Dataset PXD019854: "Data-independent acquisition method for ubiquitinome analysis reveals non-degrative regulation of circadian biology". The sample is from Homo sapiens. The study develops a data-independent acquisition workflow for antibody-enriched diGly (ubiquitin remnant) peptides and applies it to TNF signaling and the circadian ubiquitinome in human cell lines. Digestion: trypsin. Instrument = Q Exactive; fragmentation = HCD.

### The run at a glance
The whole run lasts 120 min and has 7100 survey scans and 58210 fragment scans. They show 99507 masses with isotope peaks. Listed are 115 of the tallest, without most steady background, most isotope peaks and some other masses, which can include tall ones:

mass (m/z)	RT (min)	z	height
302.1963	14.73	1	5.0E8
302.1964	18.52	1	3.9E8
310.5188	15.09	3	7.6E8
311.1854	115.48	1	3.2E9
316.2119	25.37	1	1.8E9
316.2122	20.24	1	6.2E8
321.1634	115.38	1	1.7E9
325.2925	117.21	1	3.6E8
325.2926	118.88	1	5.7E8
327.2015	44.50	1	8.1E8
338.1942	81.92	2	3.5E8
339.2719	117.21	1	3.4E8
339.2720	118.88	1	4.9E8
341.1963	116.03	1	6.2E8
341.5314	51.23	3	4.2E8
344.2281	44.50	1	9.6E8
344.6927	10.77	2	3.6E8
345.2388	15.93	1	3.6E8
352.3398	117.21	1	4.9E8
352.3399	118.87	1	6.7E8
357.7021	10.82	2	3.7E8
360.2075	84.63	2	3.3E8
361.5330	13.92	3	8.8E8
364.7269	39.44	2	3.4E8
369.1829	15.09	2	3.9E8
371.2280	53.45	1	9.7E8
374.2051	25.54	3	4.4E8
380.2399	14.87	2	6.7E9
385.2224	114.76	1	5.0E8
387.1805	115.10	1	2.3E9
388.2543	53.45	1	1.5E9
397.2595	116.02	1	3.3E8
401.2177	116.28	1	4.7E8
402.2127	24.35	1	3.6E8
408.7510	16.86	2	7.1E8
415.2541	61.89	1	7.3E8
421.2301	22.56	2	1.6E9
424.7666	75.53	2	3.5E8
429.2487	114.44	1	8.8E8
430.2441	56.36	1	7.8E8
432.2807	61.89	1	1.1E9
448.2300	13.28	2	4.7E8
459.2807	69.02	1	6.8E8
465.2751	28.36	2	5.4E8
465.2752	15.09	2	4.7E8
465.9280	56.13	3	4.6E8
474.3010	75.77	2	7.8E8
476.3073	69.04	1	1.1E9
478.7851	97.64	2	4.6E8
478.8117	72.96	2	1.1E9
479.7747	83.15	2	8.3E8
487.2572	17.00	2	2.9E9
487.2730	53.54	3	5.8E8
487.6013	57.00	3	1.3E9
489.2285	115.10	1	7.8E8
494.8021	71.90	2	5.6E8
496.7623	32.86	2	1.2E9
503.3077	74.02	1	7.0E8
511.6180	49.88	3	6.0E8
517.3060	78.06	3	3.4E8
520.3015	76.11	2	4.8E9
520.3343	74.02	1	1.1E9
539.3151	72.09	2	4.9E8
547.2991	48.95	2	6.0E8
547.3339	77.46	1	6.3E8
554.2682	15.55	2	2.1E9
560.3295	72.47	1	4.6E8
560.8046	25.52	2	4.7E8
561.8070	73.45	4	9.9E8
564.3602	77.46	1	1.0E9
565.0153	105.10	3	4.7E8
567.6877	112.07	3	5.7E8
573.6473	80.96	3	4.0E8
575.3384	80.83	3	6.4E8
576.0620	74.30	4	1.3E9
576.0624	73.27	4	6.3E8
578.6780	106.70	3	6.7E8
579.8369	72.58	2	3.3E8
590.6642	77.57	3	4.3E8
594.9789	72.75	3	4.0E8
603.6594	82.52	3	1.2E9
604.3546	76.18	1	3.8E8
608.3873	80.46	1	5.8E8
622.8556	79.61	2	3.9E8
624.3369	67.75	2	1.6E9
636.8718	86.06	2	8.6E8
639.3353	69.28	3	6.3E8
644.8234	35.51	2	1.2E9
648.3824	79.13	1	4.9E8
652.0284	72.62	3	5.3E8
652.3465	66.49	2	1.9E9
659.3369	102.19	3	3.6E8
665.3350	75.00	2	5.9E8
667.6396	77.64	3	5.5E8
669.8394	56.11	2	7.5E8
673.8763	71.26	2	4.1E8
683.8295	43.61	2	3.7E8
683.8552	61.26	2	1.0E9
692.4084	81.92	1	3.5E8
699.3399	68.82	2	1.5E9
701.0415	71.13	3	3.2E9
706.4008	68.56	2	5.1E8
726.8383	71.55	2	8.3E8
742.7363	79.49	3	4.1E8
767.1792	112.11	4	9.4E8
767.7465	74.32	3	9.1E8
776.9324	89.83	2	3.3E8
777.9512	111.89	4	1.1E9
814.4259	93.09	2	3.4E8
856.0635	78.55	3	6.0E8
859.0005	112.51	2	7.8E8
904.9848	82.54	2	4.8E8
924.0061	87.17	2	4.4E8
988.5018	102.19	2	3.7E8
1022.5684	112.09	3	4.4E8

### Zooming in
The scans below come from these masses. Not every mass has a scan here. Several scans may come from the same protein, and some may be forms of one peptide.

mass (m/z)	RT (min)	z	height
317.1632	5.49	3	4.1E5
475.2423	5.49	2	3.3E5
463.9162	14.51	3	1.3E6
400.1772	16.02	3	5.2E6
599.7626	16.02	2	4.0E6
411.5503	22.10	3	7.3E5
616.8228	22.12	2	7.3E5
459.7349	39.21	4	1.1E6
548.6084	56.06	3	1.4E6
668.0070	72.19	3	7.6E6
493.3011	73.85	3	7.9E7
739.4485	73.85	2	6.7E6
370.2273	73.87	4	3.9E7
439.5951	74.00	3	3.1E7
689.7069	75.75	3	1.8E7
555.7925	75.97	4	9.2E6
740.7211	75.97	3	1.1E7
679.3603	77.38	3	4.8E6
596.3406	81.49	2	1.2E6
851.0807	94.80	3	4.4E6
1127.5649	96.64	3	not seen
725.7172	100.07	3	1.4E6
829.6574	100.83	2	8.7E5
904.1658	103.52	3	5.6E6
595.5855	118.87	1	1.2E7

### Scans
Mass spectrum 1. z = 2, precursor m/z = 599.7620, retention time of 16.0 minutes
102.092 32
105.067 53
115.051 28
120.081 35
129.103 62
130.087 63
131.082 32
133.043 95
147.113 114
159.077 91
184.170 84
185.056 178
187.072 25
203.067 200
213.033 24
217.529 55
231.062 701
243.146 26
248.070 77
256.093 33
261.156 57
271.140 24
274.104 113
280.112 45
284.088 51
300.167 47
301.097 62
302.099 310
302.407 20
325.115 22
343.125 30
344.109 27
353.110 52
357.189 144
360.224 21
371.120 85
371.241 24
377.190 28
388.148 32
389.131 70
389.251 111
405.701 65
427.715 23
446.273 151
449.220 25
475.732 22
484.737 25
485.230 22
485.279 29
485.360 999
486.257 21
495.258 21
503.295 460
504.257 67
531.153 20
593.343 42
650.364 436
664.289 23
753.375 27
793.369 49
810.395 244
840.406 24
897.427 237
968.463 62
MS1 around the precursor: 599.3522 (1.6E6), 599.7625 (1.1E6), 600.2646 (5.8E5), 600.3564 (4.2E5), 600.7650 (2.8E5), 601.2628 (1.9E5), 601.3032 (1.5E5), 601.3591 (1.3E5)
Best hit: DDASC(cam)FGGK(gg)K
Posterior probability: 0.99
Fragment ions:
| m/z | ion |
|---|---|
| 115.051 | int. GG |
| 120.081 | Imm-F |
| 129.103 | y1-H2O |
| 130.087 | y1-NH3 |
| 131.082 | int. AS-CO |
| 133.043 | Imm-C(cam) |
| 147.113 | y1 |
| 159.077 | int. AS |
| 187.072 | int. DA |
| 203.067 | a2 |
| 231.062 | b2 |
| 248.070 | int. SC(cam) |
| 274.104 | a3 |
| 284.088 | b3-H2O |
| 300.167 | int. GK(gg) |
| 302.099 | b3 |
| 357.189 | int. GGK(gg) |
| 371.120 | b4-H2O |
| 371.241 | y2-H2O |
| 389.131 | b4 |
| 389.251 | y2 |
| 405.701 | y6++ |
| 446.273 | y3 |
| 449.220 | y7++ |
| 475.732 | y8-H2O++ |
| 484.737 | y8++ |
| 503.295 | y4 |
| 504.257 | int. FGGK(gg) |
| 531.153 | b5-H2O |
| 650.364 | y5 |
| 793.369 | y6-NH3 |
| 810.395 | y6 |
| 897.427 | y7 |
| 968.463 | y8 |

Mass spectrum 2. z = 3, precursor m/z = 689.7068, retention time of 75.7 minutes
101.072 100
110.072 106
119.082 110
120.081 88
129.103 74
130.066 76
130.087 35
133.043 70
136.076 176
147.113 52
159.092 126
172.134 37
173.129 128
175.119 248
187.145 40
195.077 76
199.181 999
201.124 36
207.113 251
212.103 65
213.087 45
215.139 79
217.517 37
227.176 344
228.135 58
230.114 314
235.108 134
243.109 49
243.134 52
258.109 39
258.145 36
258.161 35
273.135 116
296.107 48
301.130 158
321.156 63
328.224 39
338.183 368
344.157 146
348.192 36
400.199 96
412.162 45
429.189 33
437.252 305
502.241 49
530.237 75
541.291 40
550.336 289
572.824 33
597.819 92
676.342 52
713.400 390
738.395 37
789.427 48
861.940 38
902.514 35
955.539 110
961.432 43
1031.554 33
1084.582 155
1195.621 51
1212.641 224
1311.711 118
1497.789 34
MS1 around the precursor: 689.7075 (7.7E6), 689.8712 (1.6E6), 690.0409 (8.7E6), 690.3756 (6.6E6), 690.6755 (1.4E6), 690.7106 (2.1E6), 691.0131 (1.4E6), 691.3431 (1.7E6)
Best hit: LLTQNWVQEK(gg)YLVYR
Posterior probability: 0.99
Fragment ions:
| m/z | ion |
|---|---|
| 101.072 | Imm-Q |
| 136.076 | Imm-Y |
| 159.092 | Imm-W |
| 175.119 | y1 |
| 187.145 | int. LT-CO |
| 199.181 | a2 |
| 212.103 | int. TQ-H2O |
| 215.139 | int. LT |
| 227.176 | b2 |
| 228.135 | int. VQ |
| 230.114 | int. TQ |
| 243.109 | int. QN |
| 258.109 | int. QE |
| 273.135 | int. NW-CO |
| 301.130 | int. NW |
| 321.156 | y2-NH3 |
| 328.224 | b3 |
| 338.183 | y2 |
| 344.157 | int. TQN |
| 400.199 | int. NWV |
| 429.189 | int. QNW |
| 437.252 | y3 |
| 530.237 | int. TQNW |
| 550.336 | y4 |
| 597.819 | y8-H2O++ |
| 713.400 | y5 |
| 738.395 | b6-H2O |
| 861.940 | y12-NH3++ |
| 955.539 | y6 |
| 1084.582 | y7 |
| 1195.621 | y8-NH3 |
| 1212.641 | y8 |
| 1311.711 | y9 |
| 1497.789 | y10 |

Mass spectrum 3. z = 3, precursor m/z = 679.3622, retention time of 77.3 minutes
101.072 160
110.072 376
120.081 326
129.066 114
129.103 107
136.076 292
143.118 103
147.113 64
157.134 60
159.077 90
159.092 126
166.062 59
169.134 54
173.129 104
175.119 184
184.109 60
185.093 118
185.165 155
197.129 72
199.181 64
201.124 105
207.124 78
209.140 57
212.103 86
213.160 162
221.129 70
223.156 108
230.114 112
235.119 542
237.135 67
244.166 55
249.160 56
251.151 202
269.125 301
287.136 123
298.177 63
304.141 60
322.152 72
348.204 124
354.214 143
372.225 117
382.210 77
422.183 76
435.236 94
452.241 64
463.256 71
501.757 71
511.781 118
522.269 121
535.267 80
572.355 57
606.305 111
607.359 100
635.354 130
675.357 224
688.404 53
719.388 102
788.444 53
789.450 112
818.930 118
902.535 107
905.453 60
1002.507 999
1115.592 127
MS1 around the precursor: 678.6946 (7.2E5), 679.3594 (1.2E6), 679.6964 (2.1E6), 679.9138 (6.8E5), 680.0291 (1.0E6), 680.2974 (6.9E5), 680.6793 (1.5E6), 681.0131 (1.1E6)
Best hit: GATGISLSPHLPGELAIC(cam)SR
Posterior probability: 0.99
Fragment ions:
| m/z | ion |
|---|---|
| 101.072 | a2 |
| 110.072 | Imm-H |
| 129.066 | b2 |
| 159.077 | int. TG |
| 173.129 | int. IS-CO |
| 175.119 | y1 |
| 185.093 | int. SP |
| 201.124 | int. IS |
| 207.124 | int. PH-CO |
| 212.103 | b3-H2O |
| 223.156 | int. HL-CO |
| 230.114 | b3 |
| 235.119 | int. PH |
| 251.151 | int. HL |
| 269.125 | b4-H2O |
| 287.136 | b4 |
| 298.177 | int. LSP |
| 304.141 | int. SPH-H2O |
| 322.152 | int. SPH |
| 348.204 | int. PHL |
| 382.210 | b5-H2O |
| 422.183 | y3 |
| 435.236 | int. LSPH |
| 452.241 | b10-H2O++ |
| 501.757 | y9++ |
| 535.267 | y4 |
| 606.305 | y5 |
| 675.357 | y12++ |
| 719.388 | y6 |
| 818.930 | y15++ |
| 905.453 | y8 |
| 1002.507 | y9 |
| 1115.592 | y10 |

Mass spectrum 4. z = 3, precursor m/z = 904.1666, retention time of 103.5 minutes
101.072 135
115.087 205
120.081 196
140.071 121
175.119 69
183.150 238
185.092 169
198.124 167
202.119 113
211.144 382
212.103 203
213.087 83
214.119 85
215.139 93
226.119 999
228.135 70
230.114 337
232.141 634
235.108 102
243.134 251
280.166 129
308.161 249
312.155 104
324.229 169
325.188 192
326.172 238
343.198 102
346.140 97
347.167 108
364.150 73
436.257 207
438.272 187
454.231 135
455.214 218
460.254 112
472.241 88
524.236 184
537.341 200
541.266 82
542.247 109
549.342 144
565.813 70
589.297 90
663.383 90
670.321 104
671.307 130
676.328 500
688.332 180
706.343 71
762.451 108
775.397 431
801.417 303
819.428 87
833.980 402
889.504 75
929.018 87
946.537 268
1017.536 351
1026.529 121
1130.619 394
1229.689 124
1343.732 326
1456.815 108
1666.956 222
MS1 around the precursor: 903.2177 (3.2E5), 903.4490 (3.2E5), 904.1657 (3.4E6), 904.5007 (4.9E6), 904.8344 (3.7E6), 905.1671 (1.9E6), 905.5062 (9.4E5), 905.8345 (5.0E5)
Best hit: QTLESFIPQPLINVIK(gg)VSELDGR
Posterior probability: 0.99
Fragment ions:
| m/z | ion |
|---|---|
| 101.072 | a1 |
| 120.081 | Imm-F |
| 175.119 | y1 |
| 183.150 | int. IP-CO |
| 198.124 | int. PQ-CO |
| 202.119 | a2 |
| 211.144 | int. IP |
| 212.103 | b2-H2O |
| 213.087 | b2-NH3 |
| 214.119 | int. NV |
| 215.139 | int. TL |
| 226.119 | int. PQ |
| 228.135 | int. IN |
| 230.114 | b2 |
| 232.141 | y2 |
| 235.108 | int. SF |
| 243.134 | int. LE |
| 324.229 | int. PLI |
| 325.188 | b3-H2O |
| 326.172 | b3-NH3 |
| 343.198 | b3 |
| 346.140 | int. ESF-H2O |
| 347.167 | y3 |
| 364.150 | int. ESF |
| 436.257 | int. IPQP |
| 438.272 | int. PLIN |
| 454.231 | b4-H2O |
| 455.214 | b4-NH3 |
| 460.254 | y4 |
| 472.241 | b4 |
| 537.341 | int. PLINV |
| 541.266 | b5-H2O |
| 542.247 | b5-NH3 |
| 549.342 | int. PQPLI |
| 565.813 | y9++ |
| 589.297 | y5 |
| 663.383 | int. PQPLIN |
| 676.328 | y6 |
| 688.332 | b6-H2O |
| 706.343 | b6 |
| 775.397 | y7 |
| 801.417 | b7-H2O |
| 819.428 | b7 |
| 833.980 | y14++ |
| 889.504 | y15-NH3++ |
| 946.537 | y16++ |
| 1017.536 | y8 |
| 1026.529 | b9-H2O |
| 1130.619 | y9 |
| 1229.689 | y10 |
| 1343.732 | y11 |
| 1456.815 | y12 |
| 1666.956 | y14 |

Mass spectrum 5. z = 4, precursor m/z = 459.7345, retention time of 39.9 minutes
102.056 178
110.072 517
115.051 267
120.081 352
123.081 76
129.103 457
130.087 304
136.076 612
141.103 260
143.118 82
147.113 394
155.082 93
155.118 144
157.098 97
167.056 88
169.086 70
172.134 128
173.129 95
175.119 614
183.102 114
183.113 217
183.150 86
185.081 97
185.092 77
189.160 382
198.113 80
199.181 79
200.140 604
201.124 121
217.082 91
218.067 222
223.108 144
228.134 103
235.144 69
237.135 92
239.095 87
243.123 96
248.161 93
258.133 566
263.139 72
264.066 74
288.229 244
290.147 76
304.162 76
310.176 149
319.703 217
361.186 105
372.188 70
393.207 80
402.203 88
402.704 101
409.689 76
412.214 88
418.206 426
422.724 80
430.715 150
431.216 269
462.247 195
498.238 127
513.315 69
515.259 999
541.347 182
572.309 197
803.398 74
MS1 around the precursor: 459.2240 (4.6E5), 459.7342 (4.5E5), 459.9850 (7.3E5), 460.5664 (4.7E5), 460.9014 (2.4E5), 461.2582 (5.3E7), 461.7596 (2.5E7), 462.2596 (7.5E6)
Best hit: NLSYHVHK(gg)EVPGADR
Posterior probability: 0.99
Fragment ions:
| m/z | ion |
|---|---|
| 102.056 | Imm-E |
| 110.072 | Imm-H |
| 136.076 | Imm-Y |
| 175.119 | y1 |
| 200.140 | a2 |
| 228.134 | b2 |
| 258.133 | y5++ |
| 290.147 | y2 |
| 361.186 | y3 |
| 372.188 | y7++ |
| 418.206 | y4 |
| 515.259 | y5 |

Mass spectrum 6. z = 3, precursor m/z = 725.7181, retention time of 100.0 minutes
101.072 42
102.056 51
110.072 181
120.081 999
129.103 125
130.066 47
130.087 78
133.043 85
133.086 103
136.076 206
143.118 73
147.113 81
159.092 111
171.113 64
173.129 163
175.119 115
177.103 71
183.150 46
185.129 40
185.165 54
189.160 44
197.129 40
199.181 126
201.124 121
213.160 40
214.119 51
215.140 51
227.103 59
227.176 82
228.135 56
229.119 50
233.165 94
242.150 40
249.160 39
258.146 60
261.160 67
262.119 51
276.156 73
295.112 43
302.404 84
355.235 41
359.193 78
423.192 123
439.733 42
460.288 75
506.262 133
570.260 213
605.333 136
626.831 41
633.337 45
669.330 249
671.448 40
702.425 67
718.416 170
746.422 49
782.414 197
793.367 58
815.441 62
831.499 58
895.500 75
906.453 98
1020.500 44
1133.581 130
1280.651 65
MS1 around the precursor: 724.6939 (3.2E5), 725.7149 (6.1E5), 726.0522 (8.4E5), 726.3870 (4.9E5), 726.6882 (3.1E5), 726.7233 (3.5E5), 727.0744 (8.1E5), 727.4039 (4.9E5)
Best hit: IPLHVDAC(cam)LGGFLIVFM(ox)EK
Posterior probability: 0.99
Fragment ions:
| m/z | ion |
|---|---|
| 102.056 | Imm-E |
| 110.072 | Imm-H |
| 120.081 | Imm-F |
| 129.103 | y1-H2O |
| 130.066 | y2-NH3++ |
| 130.087 | y1-NH3 |
| 133.043 | Imm-C(cam) |
| 143.118 | int. LG-CO |
| 147.113 | y1 |
| 171.113 | int. LG |
| 183.150 | a2 |
| 185.165 | int. IV-CO |
| 199.181 | int. LI-CO |
| 213.160 | int. IV |
| 227.176 | int. LI |
| 228.135 | int. LGG |
| 233.165 | int. FL-CO |
| 258.146 | y2-H2O |
| 261.160 | int. FL |
| 262.119 | int. GGF |
| 276.156 | y2 |
| 295.112 | int. FM(ox) |
| 359.193 | y3-CH4SO |
| 423.192 | y3 |
| 506.262 | y4-CH4SO |
| 570.260 | y4 |
| 605.333 | y5-CH4SO |
| 633.337 | int. PLHVDA |
| 669.330 | y5 |
| 718.416 | y6-CH4SO |
| 746.422 | b7 |
| 782.414 | y6 |
| 831.499 | y7-CH4SO |
| 895.500 | y7 |
| 906.453 | b8 |
| 1133.581 | b11 |
| 1280.651 | b12 |

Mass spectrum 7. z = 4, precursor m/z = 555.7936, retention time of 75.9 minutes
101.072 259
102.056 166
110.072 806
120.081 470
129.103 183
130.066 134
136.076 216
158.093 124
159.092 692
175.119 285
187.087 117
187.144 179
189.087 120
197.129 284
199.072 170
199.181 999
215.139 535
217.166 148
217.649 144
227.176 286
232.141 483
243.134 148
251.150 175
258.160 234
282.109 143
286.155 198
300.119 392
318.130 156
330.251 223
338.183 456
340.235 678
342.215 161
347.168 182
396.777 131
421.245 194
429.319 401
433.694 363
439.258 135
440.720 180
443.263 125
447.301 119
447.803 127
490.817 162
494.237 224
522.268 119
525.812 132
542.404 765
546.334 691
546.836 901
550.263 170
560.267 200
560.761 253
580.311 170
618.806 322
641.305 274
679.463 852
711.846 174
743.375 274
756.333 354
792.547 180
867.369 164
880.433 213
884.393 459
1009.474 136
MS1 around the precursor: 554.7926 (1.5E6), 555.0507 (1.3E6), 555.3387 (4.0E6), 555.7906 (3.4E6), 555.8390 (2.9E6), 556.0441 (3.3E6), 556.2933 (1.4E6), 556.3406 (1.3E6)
Best hit: ELLTK(gg)VWVQEHYLEYR
Posterior probability: 0.99
Fragment ions:
| m/z | ion |
|---|---|
| 101.072 | Imm-Q |
| 102.056 | a1 |
| 110.072 | Imm-H |
| 136.076 | Imm-Y |
| 158.093 | y1-NH3 |
| 159.092 | Imm-W |
| 175.119 | y1 |
| 215.139 | a2 |
| 243.134 | b2 |
| 338.183 | y2 |
| 439.258 | b4-H2O |
| 440.720 | y6++ |
| 443.263 | int. TK(gg)V |
| 494.237 | int. VQEH |
| 560.267 | y8-H2O++ |
| 560.761 | y8-NH3++ |
| 580.311 | y4 |
| 618.806 | y9++ |
| 711.846 | y10++ |
| 743.375 | y5 |
| 880.433 | y6 |
| 1009.474 | y7 |

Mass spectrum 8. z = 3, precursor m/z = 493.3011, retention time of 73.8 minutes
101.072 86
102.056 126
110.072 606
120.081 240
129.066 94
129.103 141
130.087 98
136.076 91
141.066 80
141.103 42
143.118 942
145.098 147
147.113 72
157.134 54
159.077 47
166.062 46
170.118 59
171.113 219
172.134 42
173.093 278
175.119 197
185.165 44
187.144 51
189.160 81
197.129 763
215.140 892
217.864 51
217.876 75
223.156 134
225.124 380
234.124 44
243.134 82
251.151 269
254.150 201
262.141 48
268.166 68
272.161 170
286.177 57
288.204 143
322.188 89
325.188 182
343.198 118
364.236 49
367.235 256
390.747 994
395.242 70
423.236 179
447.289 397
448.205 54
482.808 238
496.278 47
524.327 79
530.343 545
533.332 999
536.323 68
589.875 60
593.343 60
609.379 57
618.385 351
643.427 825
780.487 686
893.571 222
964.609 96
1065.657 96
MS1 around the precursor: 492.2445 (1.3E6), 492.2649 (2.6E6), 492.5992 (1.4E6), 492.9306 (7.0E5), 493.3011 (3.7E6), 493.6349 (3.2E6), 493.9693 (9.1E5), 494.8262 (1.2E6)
Best hit: ELGITALHIK(gg)LR
Posterior probability: 0.99
Fragment ions:
| m/z | ion |
|---|---|
| 102.056 | a1 |
| 110.072 | Imm-H |
| 143.118 | int. LG-CO |
| 145.098 | int. TA-CO |
| 171.113 | int. LG |
| 173.093 | int. TA |
| 175.119 | y1 |
| 215.140 | a2 |
| 223.156 | int. LH-CO |
| 225.124 | b2-H2O |
| 243.134 | b2 |
| 251.151 | int. LH |
| 268.166 | int. ITA-H2O |
| 272.161 | a3 |
| 286.177 | int. ITA |
| 288.204 | y2 |
| 322.188 | int. ALH |
| 343.198 | int. GITA |
| 364.236 | int. LHI |
| 390.747 | y5++ |
| 423.236 | int. TALH |
| 447.289 | y6++ |
| 482.808 | y7++ |
| 496.278 | b5-H2O |
| 524.327 | y8-H2O++ |
| 530.343 | y3 |
| 533.332 | y8++ |
| 589.875 | y9++ |
| 609.379 | y10-H2O++ |
| 618.385 | y10++ |
| 643.427 | y4 |
| 780.487 | y5 |
| 893.571 | y6 |
| 964.609 | y7 |
| 1065.657 | y8 |

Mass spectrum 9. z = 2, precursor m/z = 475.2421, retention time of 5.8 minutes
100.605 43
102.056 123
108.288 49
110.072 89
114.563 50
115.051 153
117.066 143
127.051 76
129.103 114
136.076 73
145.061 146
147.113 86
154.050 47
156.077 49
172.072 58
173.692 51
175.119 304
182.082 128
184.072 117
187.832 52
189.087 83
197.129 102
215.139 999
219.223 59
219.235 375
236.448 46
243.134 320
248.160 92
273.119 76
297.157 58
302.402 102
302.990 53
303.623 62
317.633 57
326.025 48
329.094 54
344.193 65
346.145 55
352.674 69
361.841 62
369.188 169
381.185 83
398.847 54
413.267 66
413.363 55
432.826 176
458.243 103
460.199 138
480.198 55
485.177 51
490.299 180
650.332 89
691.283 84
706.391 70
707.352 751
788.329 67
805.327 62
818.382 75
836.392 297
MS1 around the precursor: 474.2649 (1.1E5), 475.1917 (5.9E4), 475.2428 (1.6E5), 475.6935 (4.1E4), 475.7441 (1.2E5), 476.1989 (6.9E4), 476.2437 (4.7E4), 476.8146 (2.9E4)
Best hit: LEGC(cam)K(gg)TK
Posterior probability: 0.99
Fragment ions:
| m/z | ion |
|---|---|
| 102.056 | Imm-E |
| 129.103 | y1-H2O |
| 147.113 | y1 |
| 215.139 | a2 |
| 243.134 | b2 |
| 248.160 | y2 |
| 460.199 | int. GC(cam)K(gg) |
| 490.299 | y3 |
| 650.332 | y4 |
| 707.352 | y5 |
| 818.382 | y6-H2O |
| 836.392 | y6 |

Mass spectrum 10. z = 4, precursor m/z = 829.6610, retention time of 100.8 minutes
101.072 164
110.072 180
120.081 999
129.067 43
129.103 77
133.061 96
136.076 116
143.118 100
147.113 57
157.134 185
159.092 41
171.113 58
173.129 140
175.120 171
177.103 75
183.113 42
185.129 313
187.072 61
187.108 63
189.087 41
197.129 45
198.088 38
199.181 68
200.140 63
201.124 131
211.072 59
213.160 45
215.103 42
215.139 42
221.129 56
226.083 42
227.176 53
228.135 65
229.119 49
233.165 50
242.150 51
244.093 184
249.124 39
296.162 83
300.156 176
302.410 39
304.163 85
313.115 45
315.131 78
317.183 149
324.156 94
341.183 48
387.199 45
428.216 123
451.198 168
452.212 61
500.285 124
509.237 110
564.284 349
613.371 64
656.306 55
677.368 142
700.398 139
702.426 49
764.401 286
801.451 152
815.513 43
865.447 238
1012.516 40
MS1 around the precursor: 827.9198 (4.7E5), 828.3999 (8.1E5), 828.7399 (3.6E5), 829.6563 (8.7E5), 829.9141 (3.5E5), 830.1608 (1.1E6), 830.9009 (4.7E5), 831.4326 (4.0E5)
Best hit: none found

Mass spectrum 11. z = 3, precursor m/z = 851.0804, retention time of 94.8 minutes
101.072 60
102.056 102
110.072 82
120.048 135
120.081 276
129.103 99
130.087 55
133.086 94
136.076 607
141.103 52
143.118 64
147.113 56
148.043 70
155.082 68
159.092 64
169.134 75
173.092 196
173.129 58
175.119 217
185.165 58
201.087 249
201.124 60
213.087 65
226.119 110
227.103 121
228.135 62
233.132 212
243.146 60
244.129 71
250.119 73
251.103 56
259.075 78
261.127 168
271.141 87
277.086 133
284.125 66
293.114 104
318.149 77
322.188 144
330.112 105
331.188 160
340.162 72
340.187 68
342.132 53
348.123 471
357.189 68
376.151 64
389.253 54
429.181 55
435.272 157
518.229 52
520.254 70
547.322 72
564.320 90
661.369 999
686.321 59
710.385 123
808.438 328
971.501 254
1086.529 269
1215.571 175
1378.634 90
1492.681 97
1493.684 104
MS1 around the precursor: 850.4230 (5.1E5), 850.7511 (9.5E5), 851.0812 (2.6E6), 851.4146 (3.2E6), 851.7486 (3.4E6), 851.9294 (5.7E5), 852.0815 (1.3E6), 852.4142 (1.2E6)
Best hit: AEM(ox)LGSVIK(gg)NYEDYFPEIFR
Posterior probability: 0.99
Fragment ions:
| m/z | ion |
|---|---|
| 102.056 | Imm-E |
| 120.081 | Imm-F |
| 136.076 | Imm-Y |
| 173.092 | a2 |
| 175.119 | y1 |
| 201.087 | b2 |
| 226.119 | int. GSV-H2O |
| 227.103 | int. PE |
| 233.132 | int. M(ox)L-CO |
| 244.129 | int. GSV |
| 259.075 | int. EM(ox)-H2O |
| 261.127 | int. M(ox)L |
| 277.086 | int. EM(ox) |
| 284.125 | b3-CH4SO |
| 293.114 | int. YE |
| 318.149 | int. M(ox)LG |
| 322.188 | y2 |
| 330.112 | b3-H2O |
| 331.188 | y5++ |
| 340.187 | int. PEI |
| 348.123 | b3 |
| 357.189 | int. K(gg)N |
| 435.272 | y3 |
| 518.229 | b5 |
| 520.254 | int. K(gg)NY |
| 564.320 | y4 |
| 661.369 | y5 |
| 686.321 | b7-H2O |
| 808.438 | y6 |
| 971.501 | y7 |
| 1086.529 | y8 |
| 1215.571 | y9 |
| 1378.634 | y10 |
| 1492.681 | y11 |
| 1493.684 | y11 isotope |

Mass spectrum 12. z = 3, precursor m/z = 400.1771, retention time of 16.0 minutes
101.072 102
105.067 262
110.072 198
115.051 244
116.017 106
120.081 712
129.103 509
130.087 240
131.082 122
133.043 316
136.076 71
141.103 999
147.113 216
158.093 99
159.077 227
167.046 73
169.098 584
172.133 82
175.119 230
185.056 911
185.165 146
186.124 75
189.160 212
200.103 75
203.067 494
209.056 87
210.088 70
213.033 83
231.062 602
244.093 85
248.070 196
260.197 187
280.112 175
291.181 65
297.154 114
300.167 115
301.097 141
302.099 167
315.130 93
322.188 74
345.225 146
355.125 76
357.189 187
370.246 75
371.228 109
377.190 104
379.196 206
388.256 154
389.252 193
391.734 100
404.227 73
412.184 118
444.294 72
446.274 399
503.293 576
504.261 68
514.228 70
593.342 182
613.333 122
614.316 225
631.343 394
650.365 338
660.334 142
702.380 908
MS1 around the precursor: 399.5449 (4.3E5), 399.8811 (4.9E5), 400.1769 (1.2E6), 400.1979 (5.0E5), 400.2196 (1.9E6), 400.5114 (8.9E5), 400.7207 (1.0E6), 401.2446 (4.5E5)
The same neutral mass as scan 1, at another charge and at about the same time. Shared peaks include that scan's b2, b3, y1, y2, y3, y4 and y5.
Best hit: DDASC(cam)FGGK(gg)K
Posterior probability: 0.99
Fragment ions:
| m/z | ion |
|---|---|
| 120.081 | Imm-F |
| 129.103 | y1-H2O |
| 130.087 | y1-NH3 |
| 133.043 | Imm-C(cam) |
| 147.113 | y1 |
| 203.067 | a2 |
| 231.062 | b2 |
| 302.099 | b3 |
| 357.189 | int. GGK(gg) |
| 389.252 | y2 |
| 446.274 | y3 |
| 503.293 | y4 |
| 504.261 | int. FGGK(gg) |
| 650.365 | y5 |

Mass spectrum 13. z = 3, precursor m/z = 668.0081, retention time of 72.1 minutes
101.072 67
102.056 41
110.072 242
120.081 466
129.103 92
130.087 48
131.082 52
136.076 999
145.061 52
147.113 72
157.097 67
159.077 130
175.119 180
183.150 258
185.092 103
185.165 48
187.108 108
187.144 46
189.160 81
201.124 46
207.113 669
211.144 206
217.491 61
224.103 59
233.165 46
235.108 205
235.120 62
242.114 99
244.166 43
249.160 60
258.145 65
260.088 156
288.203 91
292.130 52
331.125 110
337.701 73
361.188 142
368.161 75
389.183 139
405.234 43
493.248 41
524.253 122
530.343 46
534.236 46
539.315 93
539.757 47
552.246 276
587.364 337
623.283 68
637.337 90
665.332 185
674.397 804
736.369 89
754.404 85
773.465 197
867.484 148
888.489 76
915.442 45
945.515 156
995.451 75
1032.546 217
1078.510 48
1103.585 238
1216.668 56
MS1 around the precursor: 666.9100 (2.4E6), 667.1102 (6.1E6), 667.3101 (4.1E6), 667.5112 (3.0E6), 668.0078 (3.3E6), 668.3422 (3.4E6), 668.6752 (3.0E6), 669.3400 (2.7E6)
Best hit: YAPSGFYIASGDVSGK(gg)LR
Posterior probability: 0.99
Fragment ions:
| m/z | ion |
|---|---|
| 120.081 | Imm-F |
| 131.082 | int. AS-CO |
| 136.076 | Imm-Y |
| 145.061 | int. SG |
| 157.097 | int. PS-CO |
| 159.077 | int. AS |
| 175.119 | y1 |
| 185.092 | int. PS |
| 187.108 | int. VS |
| 207.113 | a2 |
| 224.103 | int. PSG-H2O |
| 235.108 | b2 |
| 242.114 | int. PSG |
| 260.088 | int. SGD |
| 288.203 | y2 |
| 292.130 | int. SGF |
| 331.125 | int. ASGD |
| 337.701 | y5++ |
| 368.161 | int. GFY |
| 389.183 | int. PSGF |
| 530.343 | y3 |
| 552.246 | int. PSGFY |
| 587.364 | y4 |
| 623.283 | b6 |
| 665.332 | int. PSGFYI |
| 674.397 | y5 |
| 773.465 | y6 |
| 888.489 | y7 |
| 945.515 | y8 |
| 1032.546 | y9 |
| 1103.585 | y10 |
| 1216.668 | y11 |

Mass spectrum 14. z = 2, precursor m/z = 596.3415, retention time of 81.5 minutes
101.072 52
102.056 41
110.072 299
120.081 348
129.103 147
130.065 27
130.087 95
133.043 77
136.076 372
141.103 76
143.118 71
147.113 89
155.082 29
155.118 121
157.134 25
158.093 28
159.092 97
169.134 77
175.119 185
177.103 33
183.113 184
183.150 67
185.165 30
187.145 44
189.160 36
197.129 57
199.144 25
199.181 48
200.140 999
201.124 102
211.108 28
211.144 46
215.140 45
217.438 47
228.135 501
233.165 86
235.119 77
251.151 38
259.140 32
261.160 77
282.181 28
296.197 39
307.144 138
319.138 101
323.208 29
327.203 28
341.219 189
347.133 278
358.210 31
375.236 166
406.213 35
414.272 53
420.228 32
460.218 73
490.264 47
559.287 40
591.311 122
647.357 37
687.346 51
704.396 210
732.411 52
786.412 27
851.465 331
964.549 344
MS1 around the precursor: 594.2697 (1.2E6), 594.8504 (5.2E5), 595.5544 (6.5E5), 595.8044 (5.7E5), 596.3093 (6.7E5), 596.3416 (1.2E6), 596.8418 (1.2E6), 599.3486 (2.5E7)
Best hit: QVISFDK(gg)LK
Posterior probability: 0.25
Lower-ranked matches: something unlisted 0.75
Fragment ions:
| m/z | ion |
|---|---|
| 101.072 | a1 |
| 120.081 | Imm-F |
| 129.103 | y1-H2O |
| 130.087 | y1-NH3 |
| 147.113 | y1 |
| 183.113 | int. IS-H2O |
| 200.140 | a2 |
| 201.124 | int. IS |
| 211.108 | b2-NH3 |
| 228.135 | b2 |
| 323.208 | b3-H2O |
| 341.219 | b3 |
| 851.465 | y6 |
| 964.549 | y7 |

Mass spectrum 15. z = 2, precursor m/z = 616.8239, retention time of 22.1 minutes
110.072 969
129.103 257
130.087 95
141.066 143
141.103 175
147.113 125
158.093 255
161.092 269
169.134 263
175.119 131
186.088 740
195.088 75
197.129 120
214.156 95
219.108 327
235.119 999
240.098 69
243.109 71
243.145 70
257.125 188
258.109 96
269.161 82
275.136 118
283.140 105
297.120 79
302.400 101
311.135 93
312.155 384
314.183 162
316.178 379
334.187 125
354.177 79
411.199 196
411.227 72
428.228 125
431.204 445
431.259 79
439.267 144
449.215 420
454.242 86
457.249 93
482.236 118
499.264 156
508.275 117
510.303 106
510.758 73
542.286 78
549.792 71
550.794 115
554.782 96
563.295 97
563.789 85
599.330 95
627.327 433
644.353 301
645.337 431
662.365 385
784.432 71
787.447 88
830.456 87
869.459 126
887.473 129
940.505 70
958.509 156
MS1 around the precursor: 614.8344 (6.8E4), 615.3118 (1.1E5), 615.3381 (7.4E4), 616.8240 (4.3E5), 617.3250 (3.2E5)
Best hit: HPVDPVK(gg)ANAA
Posterior probability: 0.99
Fragment ions:
| m/z | ion |
|---|---|
| 110.072 | Imm-H |
| 158.093 | int. AN-CO |
| 161.092 | y2 |
| 169.134 | int. PV-CO |
| 186.088 | int. AN |
| 197.129 | int. PV |
| 235.119 | b2 |
| 257.125 | y3-H2O |
| 258.109 | y3-NH3 |
| 275.136 | y3 |
| 312.155 | int. PVD |
| 314.183 | int. K(gg)A |
| 316.178 | b3-H2O |
| 334.187 | b3 |
| 411.227 | int. VDPV |
| 428.228 | int. K(gg)AN |
| 431.204 | b4-H2O |
| 439.267 | int. PVK(gg) |
| 449.215 | b4 |
| 499.264 | int. K(gg)ANA |
| 508.275 | int. PVDPV |
| 510.303 | int. PVK(gg)A |
| 563.295 | b10-H2O++ |
| 563.789 | b10-NH3++ |
| 627.327 | b6-H2O |
| 645.337 | b6 |
| 784.432 | y7 |
| 869.459 | b7-H2O |
| 887.473 | b7 |
| 940.505 | b8-H2O |
| 958.509 | b8 |

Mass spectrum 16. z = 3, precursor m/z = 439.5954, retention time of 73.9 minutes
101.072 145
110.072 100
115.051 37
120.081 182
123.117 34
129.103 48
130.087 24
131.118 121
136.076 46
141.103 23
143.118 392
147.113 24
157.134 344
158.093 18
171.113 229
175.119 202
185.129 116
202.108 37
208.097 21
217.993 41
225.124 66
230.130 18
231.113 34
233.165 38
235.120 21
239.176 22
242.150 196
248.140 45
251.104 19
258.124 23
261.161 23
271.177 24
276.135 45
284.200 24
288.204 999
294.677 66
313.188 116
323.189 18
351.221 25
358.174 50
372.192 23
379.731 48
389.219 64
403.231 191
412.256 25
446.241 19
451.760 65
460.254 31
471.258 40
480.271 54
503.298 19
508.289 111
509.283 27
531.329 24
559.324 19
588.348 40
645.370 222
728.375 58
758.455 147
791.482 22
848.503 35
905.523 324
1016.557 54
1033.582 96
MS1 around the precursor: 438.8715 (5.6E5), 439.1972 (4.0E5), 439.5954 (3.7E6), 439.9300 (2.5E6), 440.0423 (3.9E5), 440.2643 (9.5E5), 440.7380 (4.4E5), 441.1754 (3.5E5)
Best hit: VAIQFLK(gg)DIR
Posterior probability: 0.99
Fragment ions:
| m/z | ion |
|---|---|
| 101.072 | Imm-Q |
| 120.081 | Imm-F |
| 143.118 | a2 |
| 157.134 | int. AI-CO |
| 158.093 | y1-NH3 |
| 171.113 | b2 |
| 175.119 | y1 |
| 185.129 | int. AI |
| 233.165 | int. FL-CO |
| 242.150 | int. IQ |
| 248.140 | int. QF-CO |
| 261.161 | int. FL |
| 271.177 | y2-NH3 |
| 276.135 | int. QF |
| 284.200 | b3 |
| 288.204 | y2 |
| 313.188 | int. AIQ |
| 323.189 | y4++ |
| 358.174 | int. K(gg)D |
| 379.731 | y5++ |
| 389.219 | int. IQF |
| 403.231 | y3 |
| 412.256 | b4 |
| 460.254 | int. AIQF |
| 471.258 | int. LK(gg)D |
| 503.298 | int. FLK(gg) |
| 508.289 | y7-H2O++ |
| 531.329 | a5 |
| 559.324 | b5 |
| 645.370 | y4 |
| 758.455 | y5 |
| 905.523 | y6 |
| 1016.557 | y7-NH3 |
| 1033.582 | y7 |

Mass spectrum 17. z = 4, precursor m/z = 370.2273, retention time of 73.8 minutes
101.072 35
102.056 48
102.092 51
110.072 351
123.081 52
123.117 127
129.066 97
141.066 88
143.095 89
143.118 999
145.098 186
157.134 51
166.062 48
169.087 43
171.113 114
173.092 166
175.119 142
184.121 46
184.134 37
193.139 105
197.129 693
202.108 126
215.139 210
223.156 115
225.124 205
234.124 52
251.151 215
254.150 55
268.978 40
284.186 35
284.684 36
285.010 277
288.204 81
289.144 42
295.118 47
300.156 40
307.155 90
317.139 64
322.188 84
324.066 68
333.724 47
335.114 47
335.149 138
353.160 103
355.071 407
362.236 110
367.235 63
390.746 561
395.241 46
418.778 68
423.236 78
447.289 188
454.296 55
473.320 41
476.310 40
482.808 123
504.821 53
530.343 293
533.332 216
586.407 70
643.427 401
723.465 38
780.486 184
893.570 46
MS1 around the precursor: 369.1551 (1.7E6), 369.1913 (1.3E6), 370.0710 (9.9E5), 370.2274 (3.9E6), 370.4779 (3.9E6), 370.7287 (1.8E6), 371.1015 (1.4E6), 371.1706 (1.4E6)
Same neutral mass as scan 8, in a different charge state and at about the same time. Recurring here: scan 8's y3, y4, y5, y5++, y6, y6++, y7++ and y8++.
Best hit: ELGITALHIK(gg)LR
Posterior probability: 0.99
Fragment ions:
| m/z | ion |
|---|---|
| 102.056 | a1 |
| 110.072 | Imm-H |
| 175.119 | y1 |
| 215.139 | a2 |
| 225.124 | b2-H2O |
| 288.204 | y2 |
| 300.156 | b3 |
| 322.188 | int. ALH |
| 390.746 | y5++ |
| 423.236 | int. TALH |
| 447.289 | y6++ |
| 482.808 | y7++ |
| 530.343 | y3 |
| 533.332 | y8++ |
| 643.427 | y4 |
| 780.486 | y5 |
| 893.570 | y6 |

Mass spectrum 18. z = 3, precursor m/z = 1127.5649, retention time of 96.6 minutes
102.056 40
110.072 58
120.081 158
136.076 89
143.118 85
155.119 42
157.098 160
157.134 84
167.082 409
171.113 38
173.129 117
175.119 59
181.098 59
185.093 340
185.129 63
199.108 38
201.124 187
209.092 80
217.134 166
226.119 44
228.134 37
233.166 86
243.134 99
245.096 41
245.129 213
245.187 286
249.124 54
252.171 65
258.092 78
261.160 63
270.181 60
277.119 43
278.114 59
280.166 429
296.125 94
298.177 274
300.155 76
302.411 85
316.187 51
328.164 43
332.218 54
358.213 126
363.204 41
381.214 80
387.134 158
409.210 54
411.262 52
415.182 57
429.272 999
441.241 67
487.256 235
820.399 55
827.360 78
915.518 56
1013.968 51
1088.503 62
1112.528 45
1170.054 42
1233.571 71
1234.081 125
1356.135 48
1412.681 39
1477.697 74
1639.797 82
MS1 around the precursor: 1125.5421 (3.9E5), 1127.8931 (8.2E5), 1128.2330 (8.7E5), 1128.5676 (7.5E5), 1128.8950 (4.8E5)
Best hit: unassigned

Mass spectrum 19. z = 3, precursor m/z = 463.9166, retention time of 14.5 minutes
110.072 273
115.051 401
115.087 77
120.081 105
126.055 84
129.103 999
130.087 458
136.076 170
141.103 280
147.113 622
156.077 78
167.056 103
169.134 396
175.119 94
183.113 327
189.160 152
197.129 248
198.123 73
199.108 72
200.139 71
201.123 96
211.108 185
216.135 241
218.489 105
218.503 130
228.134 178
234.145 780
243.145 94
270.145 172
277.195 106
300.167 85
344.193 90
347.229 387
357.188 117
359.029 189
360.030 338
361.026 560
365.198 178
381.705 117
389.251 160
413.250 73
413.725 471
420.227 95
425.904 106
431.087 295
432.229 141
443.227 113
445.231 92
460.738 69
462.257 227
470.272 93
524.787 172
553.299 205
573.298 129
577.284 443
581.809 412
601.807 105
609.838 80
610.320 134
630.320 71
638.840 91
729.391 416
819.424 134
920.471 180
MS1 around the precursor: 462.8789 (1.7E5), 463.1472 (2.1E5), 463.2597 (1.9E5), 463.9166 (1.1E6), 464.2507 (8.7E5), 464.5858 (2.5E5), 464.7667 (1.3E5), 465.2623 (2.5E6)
Best hit: LNK(gg)TK(gg)DDISK
Posterior probability: 0.90
Fragment ions:
| m/z | ion |
|---|---|
| 129.103 | y1-H2O |
| 130.087 | y1-NH3 |
| 147.113 | y1 |
| 200.139 | a2 |
| 211.108 | b2-NH3 |
| 216.135 | y2-H2O |
| 228.134 | b2 |
| 234.145 | y2 |
| 347.229 | y3 |
| 445.231 | y4-NH3 |
| 460.738 | y7++ |
| 462.257 | y4 |
| 470.272 | b3 |
| 573.298 | y8-NH3++ |
| 577.284 | y5 |
| 581.809 | y8++ |
| 630.320 | y9-NH3++ |
| 819.424 | y6 |
| 920.471 | y7 |

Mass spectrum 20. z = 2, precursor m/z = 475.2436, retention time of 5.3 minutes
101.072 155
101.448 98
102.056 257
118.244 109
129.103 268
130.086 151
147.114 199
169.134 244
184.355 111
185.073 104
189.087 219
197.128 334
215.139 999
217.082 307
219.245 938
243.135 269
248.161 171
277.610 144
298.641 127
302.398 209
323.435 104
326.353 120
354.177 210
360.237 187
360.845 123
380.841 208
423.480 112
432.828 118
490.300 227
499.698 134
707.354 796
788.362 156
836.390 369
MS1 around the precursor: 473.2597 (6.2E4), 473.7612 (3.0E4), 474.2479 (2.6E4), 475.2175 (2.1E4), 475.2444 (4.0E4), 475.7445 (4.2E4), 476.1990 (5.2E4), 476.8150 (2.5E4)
The same precursor as scan 9. Shared peaks include that scan's b2, y1, y2, y3, y5 and y6.
Best hit: LEGC(cam)K(gg)TK
Posterior probability: 0.99
Fragment ions:
| m/z | ion |
|---|---|
| 102.056 | Imm-E |
| 129.103 | y1-H2O |
| 130.086 | y1-NH3 |
| 147.114 | y1 |
| 215.139 | a2 |
| 243.135 | b2 |
| 248.161 | y2 |
| 354.177 | y5++ |
| 490.300 | y3 |
| 707.354 | y5 |
| 836.390 | y6 |

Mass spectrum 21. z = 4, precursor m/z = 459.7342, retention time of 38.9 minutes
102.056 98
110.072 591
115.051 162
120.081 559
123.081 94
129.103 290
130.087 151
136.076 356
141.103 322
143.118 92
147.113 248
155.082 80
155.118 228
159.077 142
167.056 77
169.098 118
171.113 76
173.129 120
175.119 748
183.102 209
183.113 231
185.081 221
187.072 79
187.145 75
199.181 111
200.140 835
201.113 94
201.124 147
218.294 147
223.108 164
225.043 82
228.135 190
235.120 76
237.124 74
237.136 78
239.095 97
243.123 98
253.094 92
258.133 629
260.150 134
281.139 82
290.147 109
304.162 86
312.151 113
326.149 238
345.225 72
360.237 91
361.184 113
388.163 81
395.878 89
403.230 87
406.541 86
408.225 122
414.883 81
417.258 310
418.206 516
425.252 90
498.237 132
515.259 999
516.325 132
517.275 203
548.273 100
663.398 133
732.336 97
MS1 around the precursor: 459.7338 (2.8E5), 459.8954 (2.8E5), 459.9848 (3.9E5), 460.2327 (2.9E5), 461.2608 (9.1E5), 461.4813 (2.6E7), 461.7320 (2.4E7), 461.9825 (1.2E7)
The same precursor as scan 5. The peaks in common include scan 5's b2, y1, y2, y3, y4, y5 and y5++.
Best hit: NLSYHVHK(gg)EVPGADR
Posterior probability: 0.90
Fragment ions:
| m/z | ion |
|---|---|
| 102.056 | Imm-E |
| 110.072 | Imm-H |
| 136.076 | Imm-Y |
| 155.082 | int. PG |
| 159.077 | int. AD-CO |
| 173.129 | int. LS-CO |
| 175.119 | y1 |
| 183.113 | int. LS-H2O |
| 187.072 | int. AD |
| 200.140 | a2 |
| 201.124 | int. LS |
| 228.135 | b2 |
| 237.136 | int. HV |
| 258.133 | y5++ |
| 290.147 | y2 |
| 361.184 | y3 |
| 388.163 | int. SYH |
| 418.206 | y4 |
| 498.237 | y5-NH3 |
| 515.259 | y5 |

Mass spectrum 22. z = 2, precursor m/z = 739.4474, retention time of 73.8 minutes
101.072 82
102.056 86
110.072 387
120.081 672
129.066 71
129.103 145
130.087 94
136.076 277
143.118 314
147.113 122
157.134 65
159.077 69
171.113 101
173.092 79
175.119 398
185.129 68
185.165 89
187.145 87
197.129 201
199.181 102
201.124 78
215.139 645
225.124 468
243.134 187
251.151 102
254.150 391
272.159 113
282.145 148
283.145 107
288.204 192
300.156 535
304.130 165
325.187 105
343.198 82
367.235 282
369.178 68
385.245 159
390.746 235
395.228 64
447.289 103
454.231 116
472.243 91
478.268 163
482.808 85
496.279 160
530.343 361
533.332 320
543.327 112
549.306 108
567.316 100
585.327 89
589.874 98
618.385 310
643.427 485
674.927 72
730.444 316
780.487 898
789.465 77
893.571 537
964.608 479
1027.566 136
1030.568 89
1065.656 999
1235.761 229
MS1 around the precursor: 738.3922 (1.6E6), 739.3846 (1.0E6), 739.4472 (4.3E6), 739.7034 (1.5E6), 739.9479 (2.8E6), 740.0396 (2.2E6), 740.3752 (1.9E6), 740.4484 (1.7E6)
The same neutral mass as scan 17, in a different charge state and at about the same time. The peaks in common include scan 17's y2, y3, y4, y5, y6, y6++, y7++ and y8++.
Best hit: ELGITALHIK(gg)LR
Posterior probability: 0.99
Fragment ions:
| m/z | ion |
|---|---|
| 102.056 | a1 |
| 110.072 | Imm-H |
| 143.118 | int. LG-CO |
| 157.134 | int. AL-CO |
| 171.113 | int. LG |
| 173.092 | int. TA |
| 175.119 | y1 |
| 185.129 | int. AL |
| 215.139 | a2 |
| 225.124 | b2-H2O |
| 243.134 | b2 |
| 251.151 | int. LH |
| 272.159 | a3 |
| 282.145 | b3-H2O |
| 288.204 | y2 |
| 300.156 | b3 |
| 343.198 | int. GITA |
| 385.245 | int. LGIT |
| 395.228 | b4-H2O |
| 447.289 | y6++ |
| 482.808 | y7++ |
| 496.279 | b5-H2O |
| 530.343 | y3 |
| 533.332 | y8++ |
| 567.316 | b6-H2O |
| 585.327 | b6 |
| 589.874 | y9++ |
| 618.385 | y10++ |
| 643.427 | y4 |
| 674.927 | y11++ |
| 730.444 | precursor-H2O++ |
| 780.487 | y5 |
| 893.571 | y6 |
| 964.608 | y7 |
| 1065.656 | y8 |
| 1235.761 | y10 |

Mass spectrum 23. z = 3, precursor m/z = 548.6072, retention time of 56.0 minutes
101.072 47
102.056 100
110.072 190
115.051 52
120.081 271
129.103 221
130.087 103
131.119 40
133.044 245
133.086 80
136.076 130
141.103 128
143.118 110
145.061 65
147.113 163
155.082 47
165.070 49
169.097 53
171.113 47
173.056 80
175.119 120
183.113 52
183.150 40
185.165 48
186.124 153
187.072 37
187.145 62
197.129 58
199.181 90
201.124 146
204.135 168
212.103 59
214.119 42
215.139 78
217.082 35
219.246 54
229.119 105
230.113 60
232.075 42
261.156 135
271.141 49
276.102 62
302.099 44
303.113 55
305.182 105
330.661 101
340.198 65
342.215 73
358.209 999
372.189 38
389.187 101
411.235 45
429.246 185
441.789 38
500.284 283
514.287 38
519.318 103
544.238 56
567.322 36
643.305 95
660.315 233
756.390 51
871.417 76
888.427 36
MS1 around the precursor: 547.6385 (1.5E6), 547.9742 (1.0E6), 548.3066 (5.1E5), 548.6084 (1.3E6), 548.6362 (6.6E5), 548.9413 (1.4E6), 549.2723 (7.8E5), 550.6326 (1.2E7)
Best hit: DGEK(gg)VLDLC(cam)AAPGGK
Posterior probability: 0.99
Fragment ions:
| m/z | ion |
|---|---|
| 102.056 | Imm-E |
| 115.051 | int. GG |
| 129.103 | y1-H2O |
| 130.087 | y1-NH3 |
| 133.044 | Imm-C(cam) |
| 141.103 | int. AP-CO |
| 145.061 | a2 |
| 147.113 | y1 |
| 155.082 | int. PG |
| 169.097 | int. AP |
| 173.056 | b2 |
| 186.124 | y2-H2O |
| 187.072 | int. GE |
| 201.124 | int. LD-CO |
| 204.135 | y2 |
| 212.103 | int. PGG |
| 229.119 | int. LD |
| 232.075 | int. C(cam)A |
| 261.156 | y3 |
| 302.099 | b3 |
| 303.113 | int. C(cam)AA |
| 330.661 | y7++ |
| 340.198 | y4-H2O |
| 342.215 | int. K(gg)V |
| 358.209 | y4 |
| 372.189 | int. EK(gg) |
| 429.246 | y5 |
| 500.284 | y6 |
| 544.238 | b4 |
| 643.305 | b5 |
| 660.315 | y7 |
| 756.390 | b6 |
| 871.417 | b7 |
| 888.427 | y9 |

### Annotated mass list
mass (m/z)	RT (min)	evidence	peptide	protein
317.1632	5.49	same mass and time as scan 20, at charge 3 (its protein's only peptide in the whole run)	LEGC(cam)K(gg)TK	GALNT1 (or a close relative) (rests on one peptide)
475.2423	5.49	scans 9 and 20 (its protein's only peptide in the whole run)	LEGC(cam)K(gg)TK	GALNT1 (or a close relative) (rests on one peptide)
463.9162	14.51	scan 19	LNK(gg)TK(gg)DDISK	SGPL1
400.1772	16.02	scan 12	DDASC(cam)FGGK(gg)K	ARVCF
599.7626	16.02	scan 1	DDASC(cam)FGGK(gg)K	ARVCF
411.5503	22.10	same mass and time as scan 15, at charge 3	HPVDPVK(gg)ANAA	ARVCF
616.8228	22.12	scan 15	HPVDPVK(gg)ANAA	ARVCF
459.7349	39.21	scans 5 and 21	NLSYHVHK(gg)EVPGADR	ARVCF
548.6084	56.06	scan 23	DGEK(gg)VLDLC(cam)AAPGGK	NSUN3
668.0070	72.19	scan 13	YAPSGFYIASGDVSGK(gg)LR	WDR1
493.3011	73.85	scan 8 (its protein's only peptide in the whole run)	ELGITALHIK(gg)LR	RPS14 (rests on one peptide)
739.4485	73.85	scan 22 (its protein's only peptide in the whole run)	ELGITALHIK(gg)LR	RPS14 (rests on one peptide)
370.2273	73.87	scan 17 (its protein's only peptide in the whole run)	ELGITALHIK(gg)LR	RPS14 (rests on one peptide)
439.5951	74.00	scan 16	VAIQFLK(gg)DIR	SGPL1
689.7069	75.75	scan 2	LLTQNWVQEK(gg)YLVYR	MAGEA11
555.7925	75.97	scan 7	ELLTK(gg)VWVQEHYLEYR	MAGEC1
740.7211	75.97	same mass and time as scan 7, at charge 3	ELLTK(gg)VWVQEHYLEYR	MAGEC1
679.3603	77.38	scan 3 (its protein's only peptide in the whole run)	GATGISLSPHLPGELAIC(cam)SR	TAF1C (rests on one peptide)
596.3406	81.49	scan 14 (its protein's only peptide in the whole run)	QVISFDK(gg)LK (only a guess)	TBX18, if the peptide is right (rests on one peptide)
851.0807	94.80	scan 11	AEM(ox)LGSVIK(gg)NYEDYFPEIFR	MAGEA11
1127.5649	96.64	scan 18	not assigned	-
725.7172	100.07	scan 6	IPLHVDAC(cam)LGGFLIVFM(ox)EK	SGPL1
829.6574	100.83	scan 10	not assigned	-
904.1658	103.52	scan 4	QTLESFIPQPLINVIK(gg)VSELDGR	NSUN3
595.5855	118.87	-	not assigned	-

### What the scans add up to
- Scans 1, 5, 12, 15 and 21: 3 peptides of Splicing regulator ARVCF (ARVCF, O00192). These scans cover residues 369-379, 577-591 and 612-621 of its 962 residues.
- Scans 2 and 11: 2 peptides of Melanoma-associated antigen 11 (MAGEA11, P43364). These scans cover residues 246-265 and 358-372 of its 429 residues.
- Scans 4 and 23: 2 peptides of tRNA (cytosine(34)-C(5))-methyltransferase, mitochondrial (NSUN3, Q9H649). These scans cover residues 131-145 and 173-195 of its 340 residues.
- Scans 6, 16 and 19: 3 peptides of Sphingosine-1-phosphate lyase 1 (SGPL1, O95470). These scans cover residues 92-101, 310-328 and 496-505 of its 568 residues.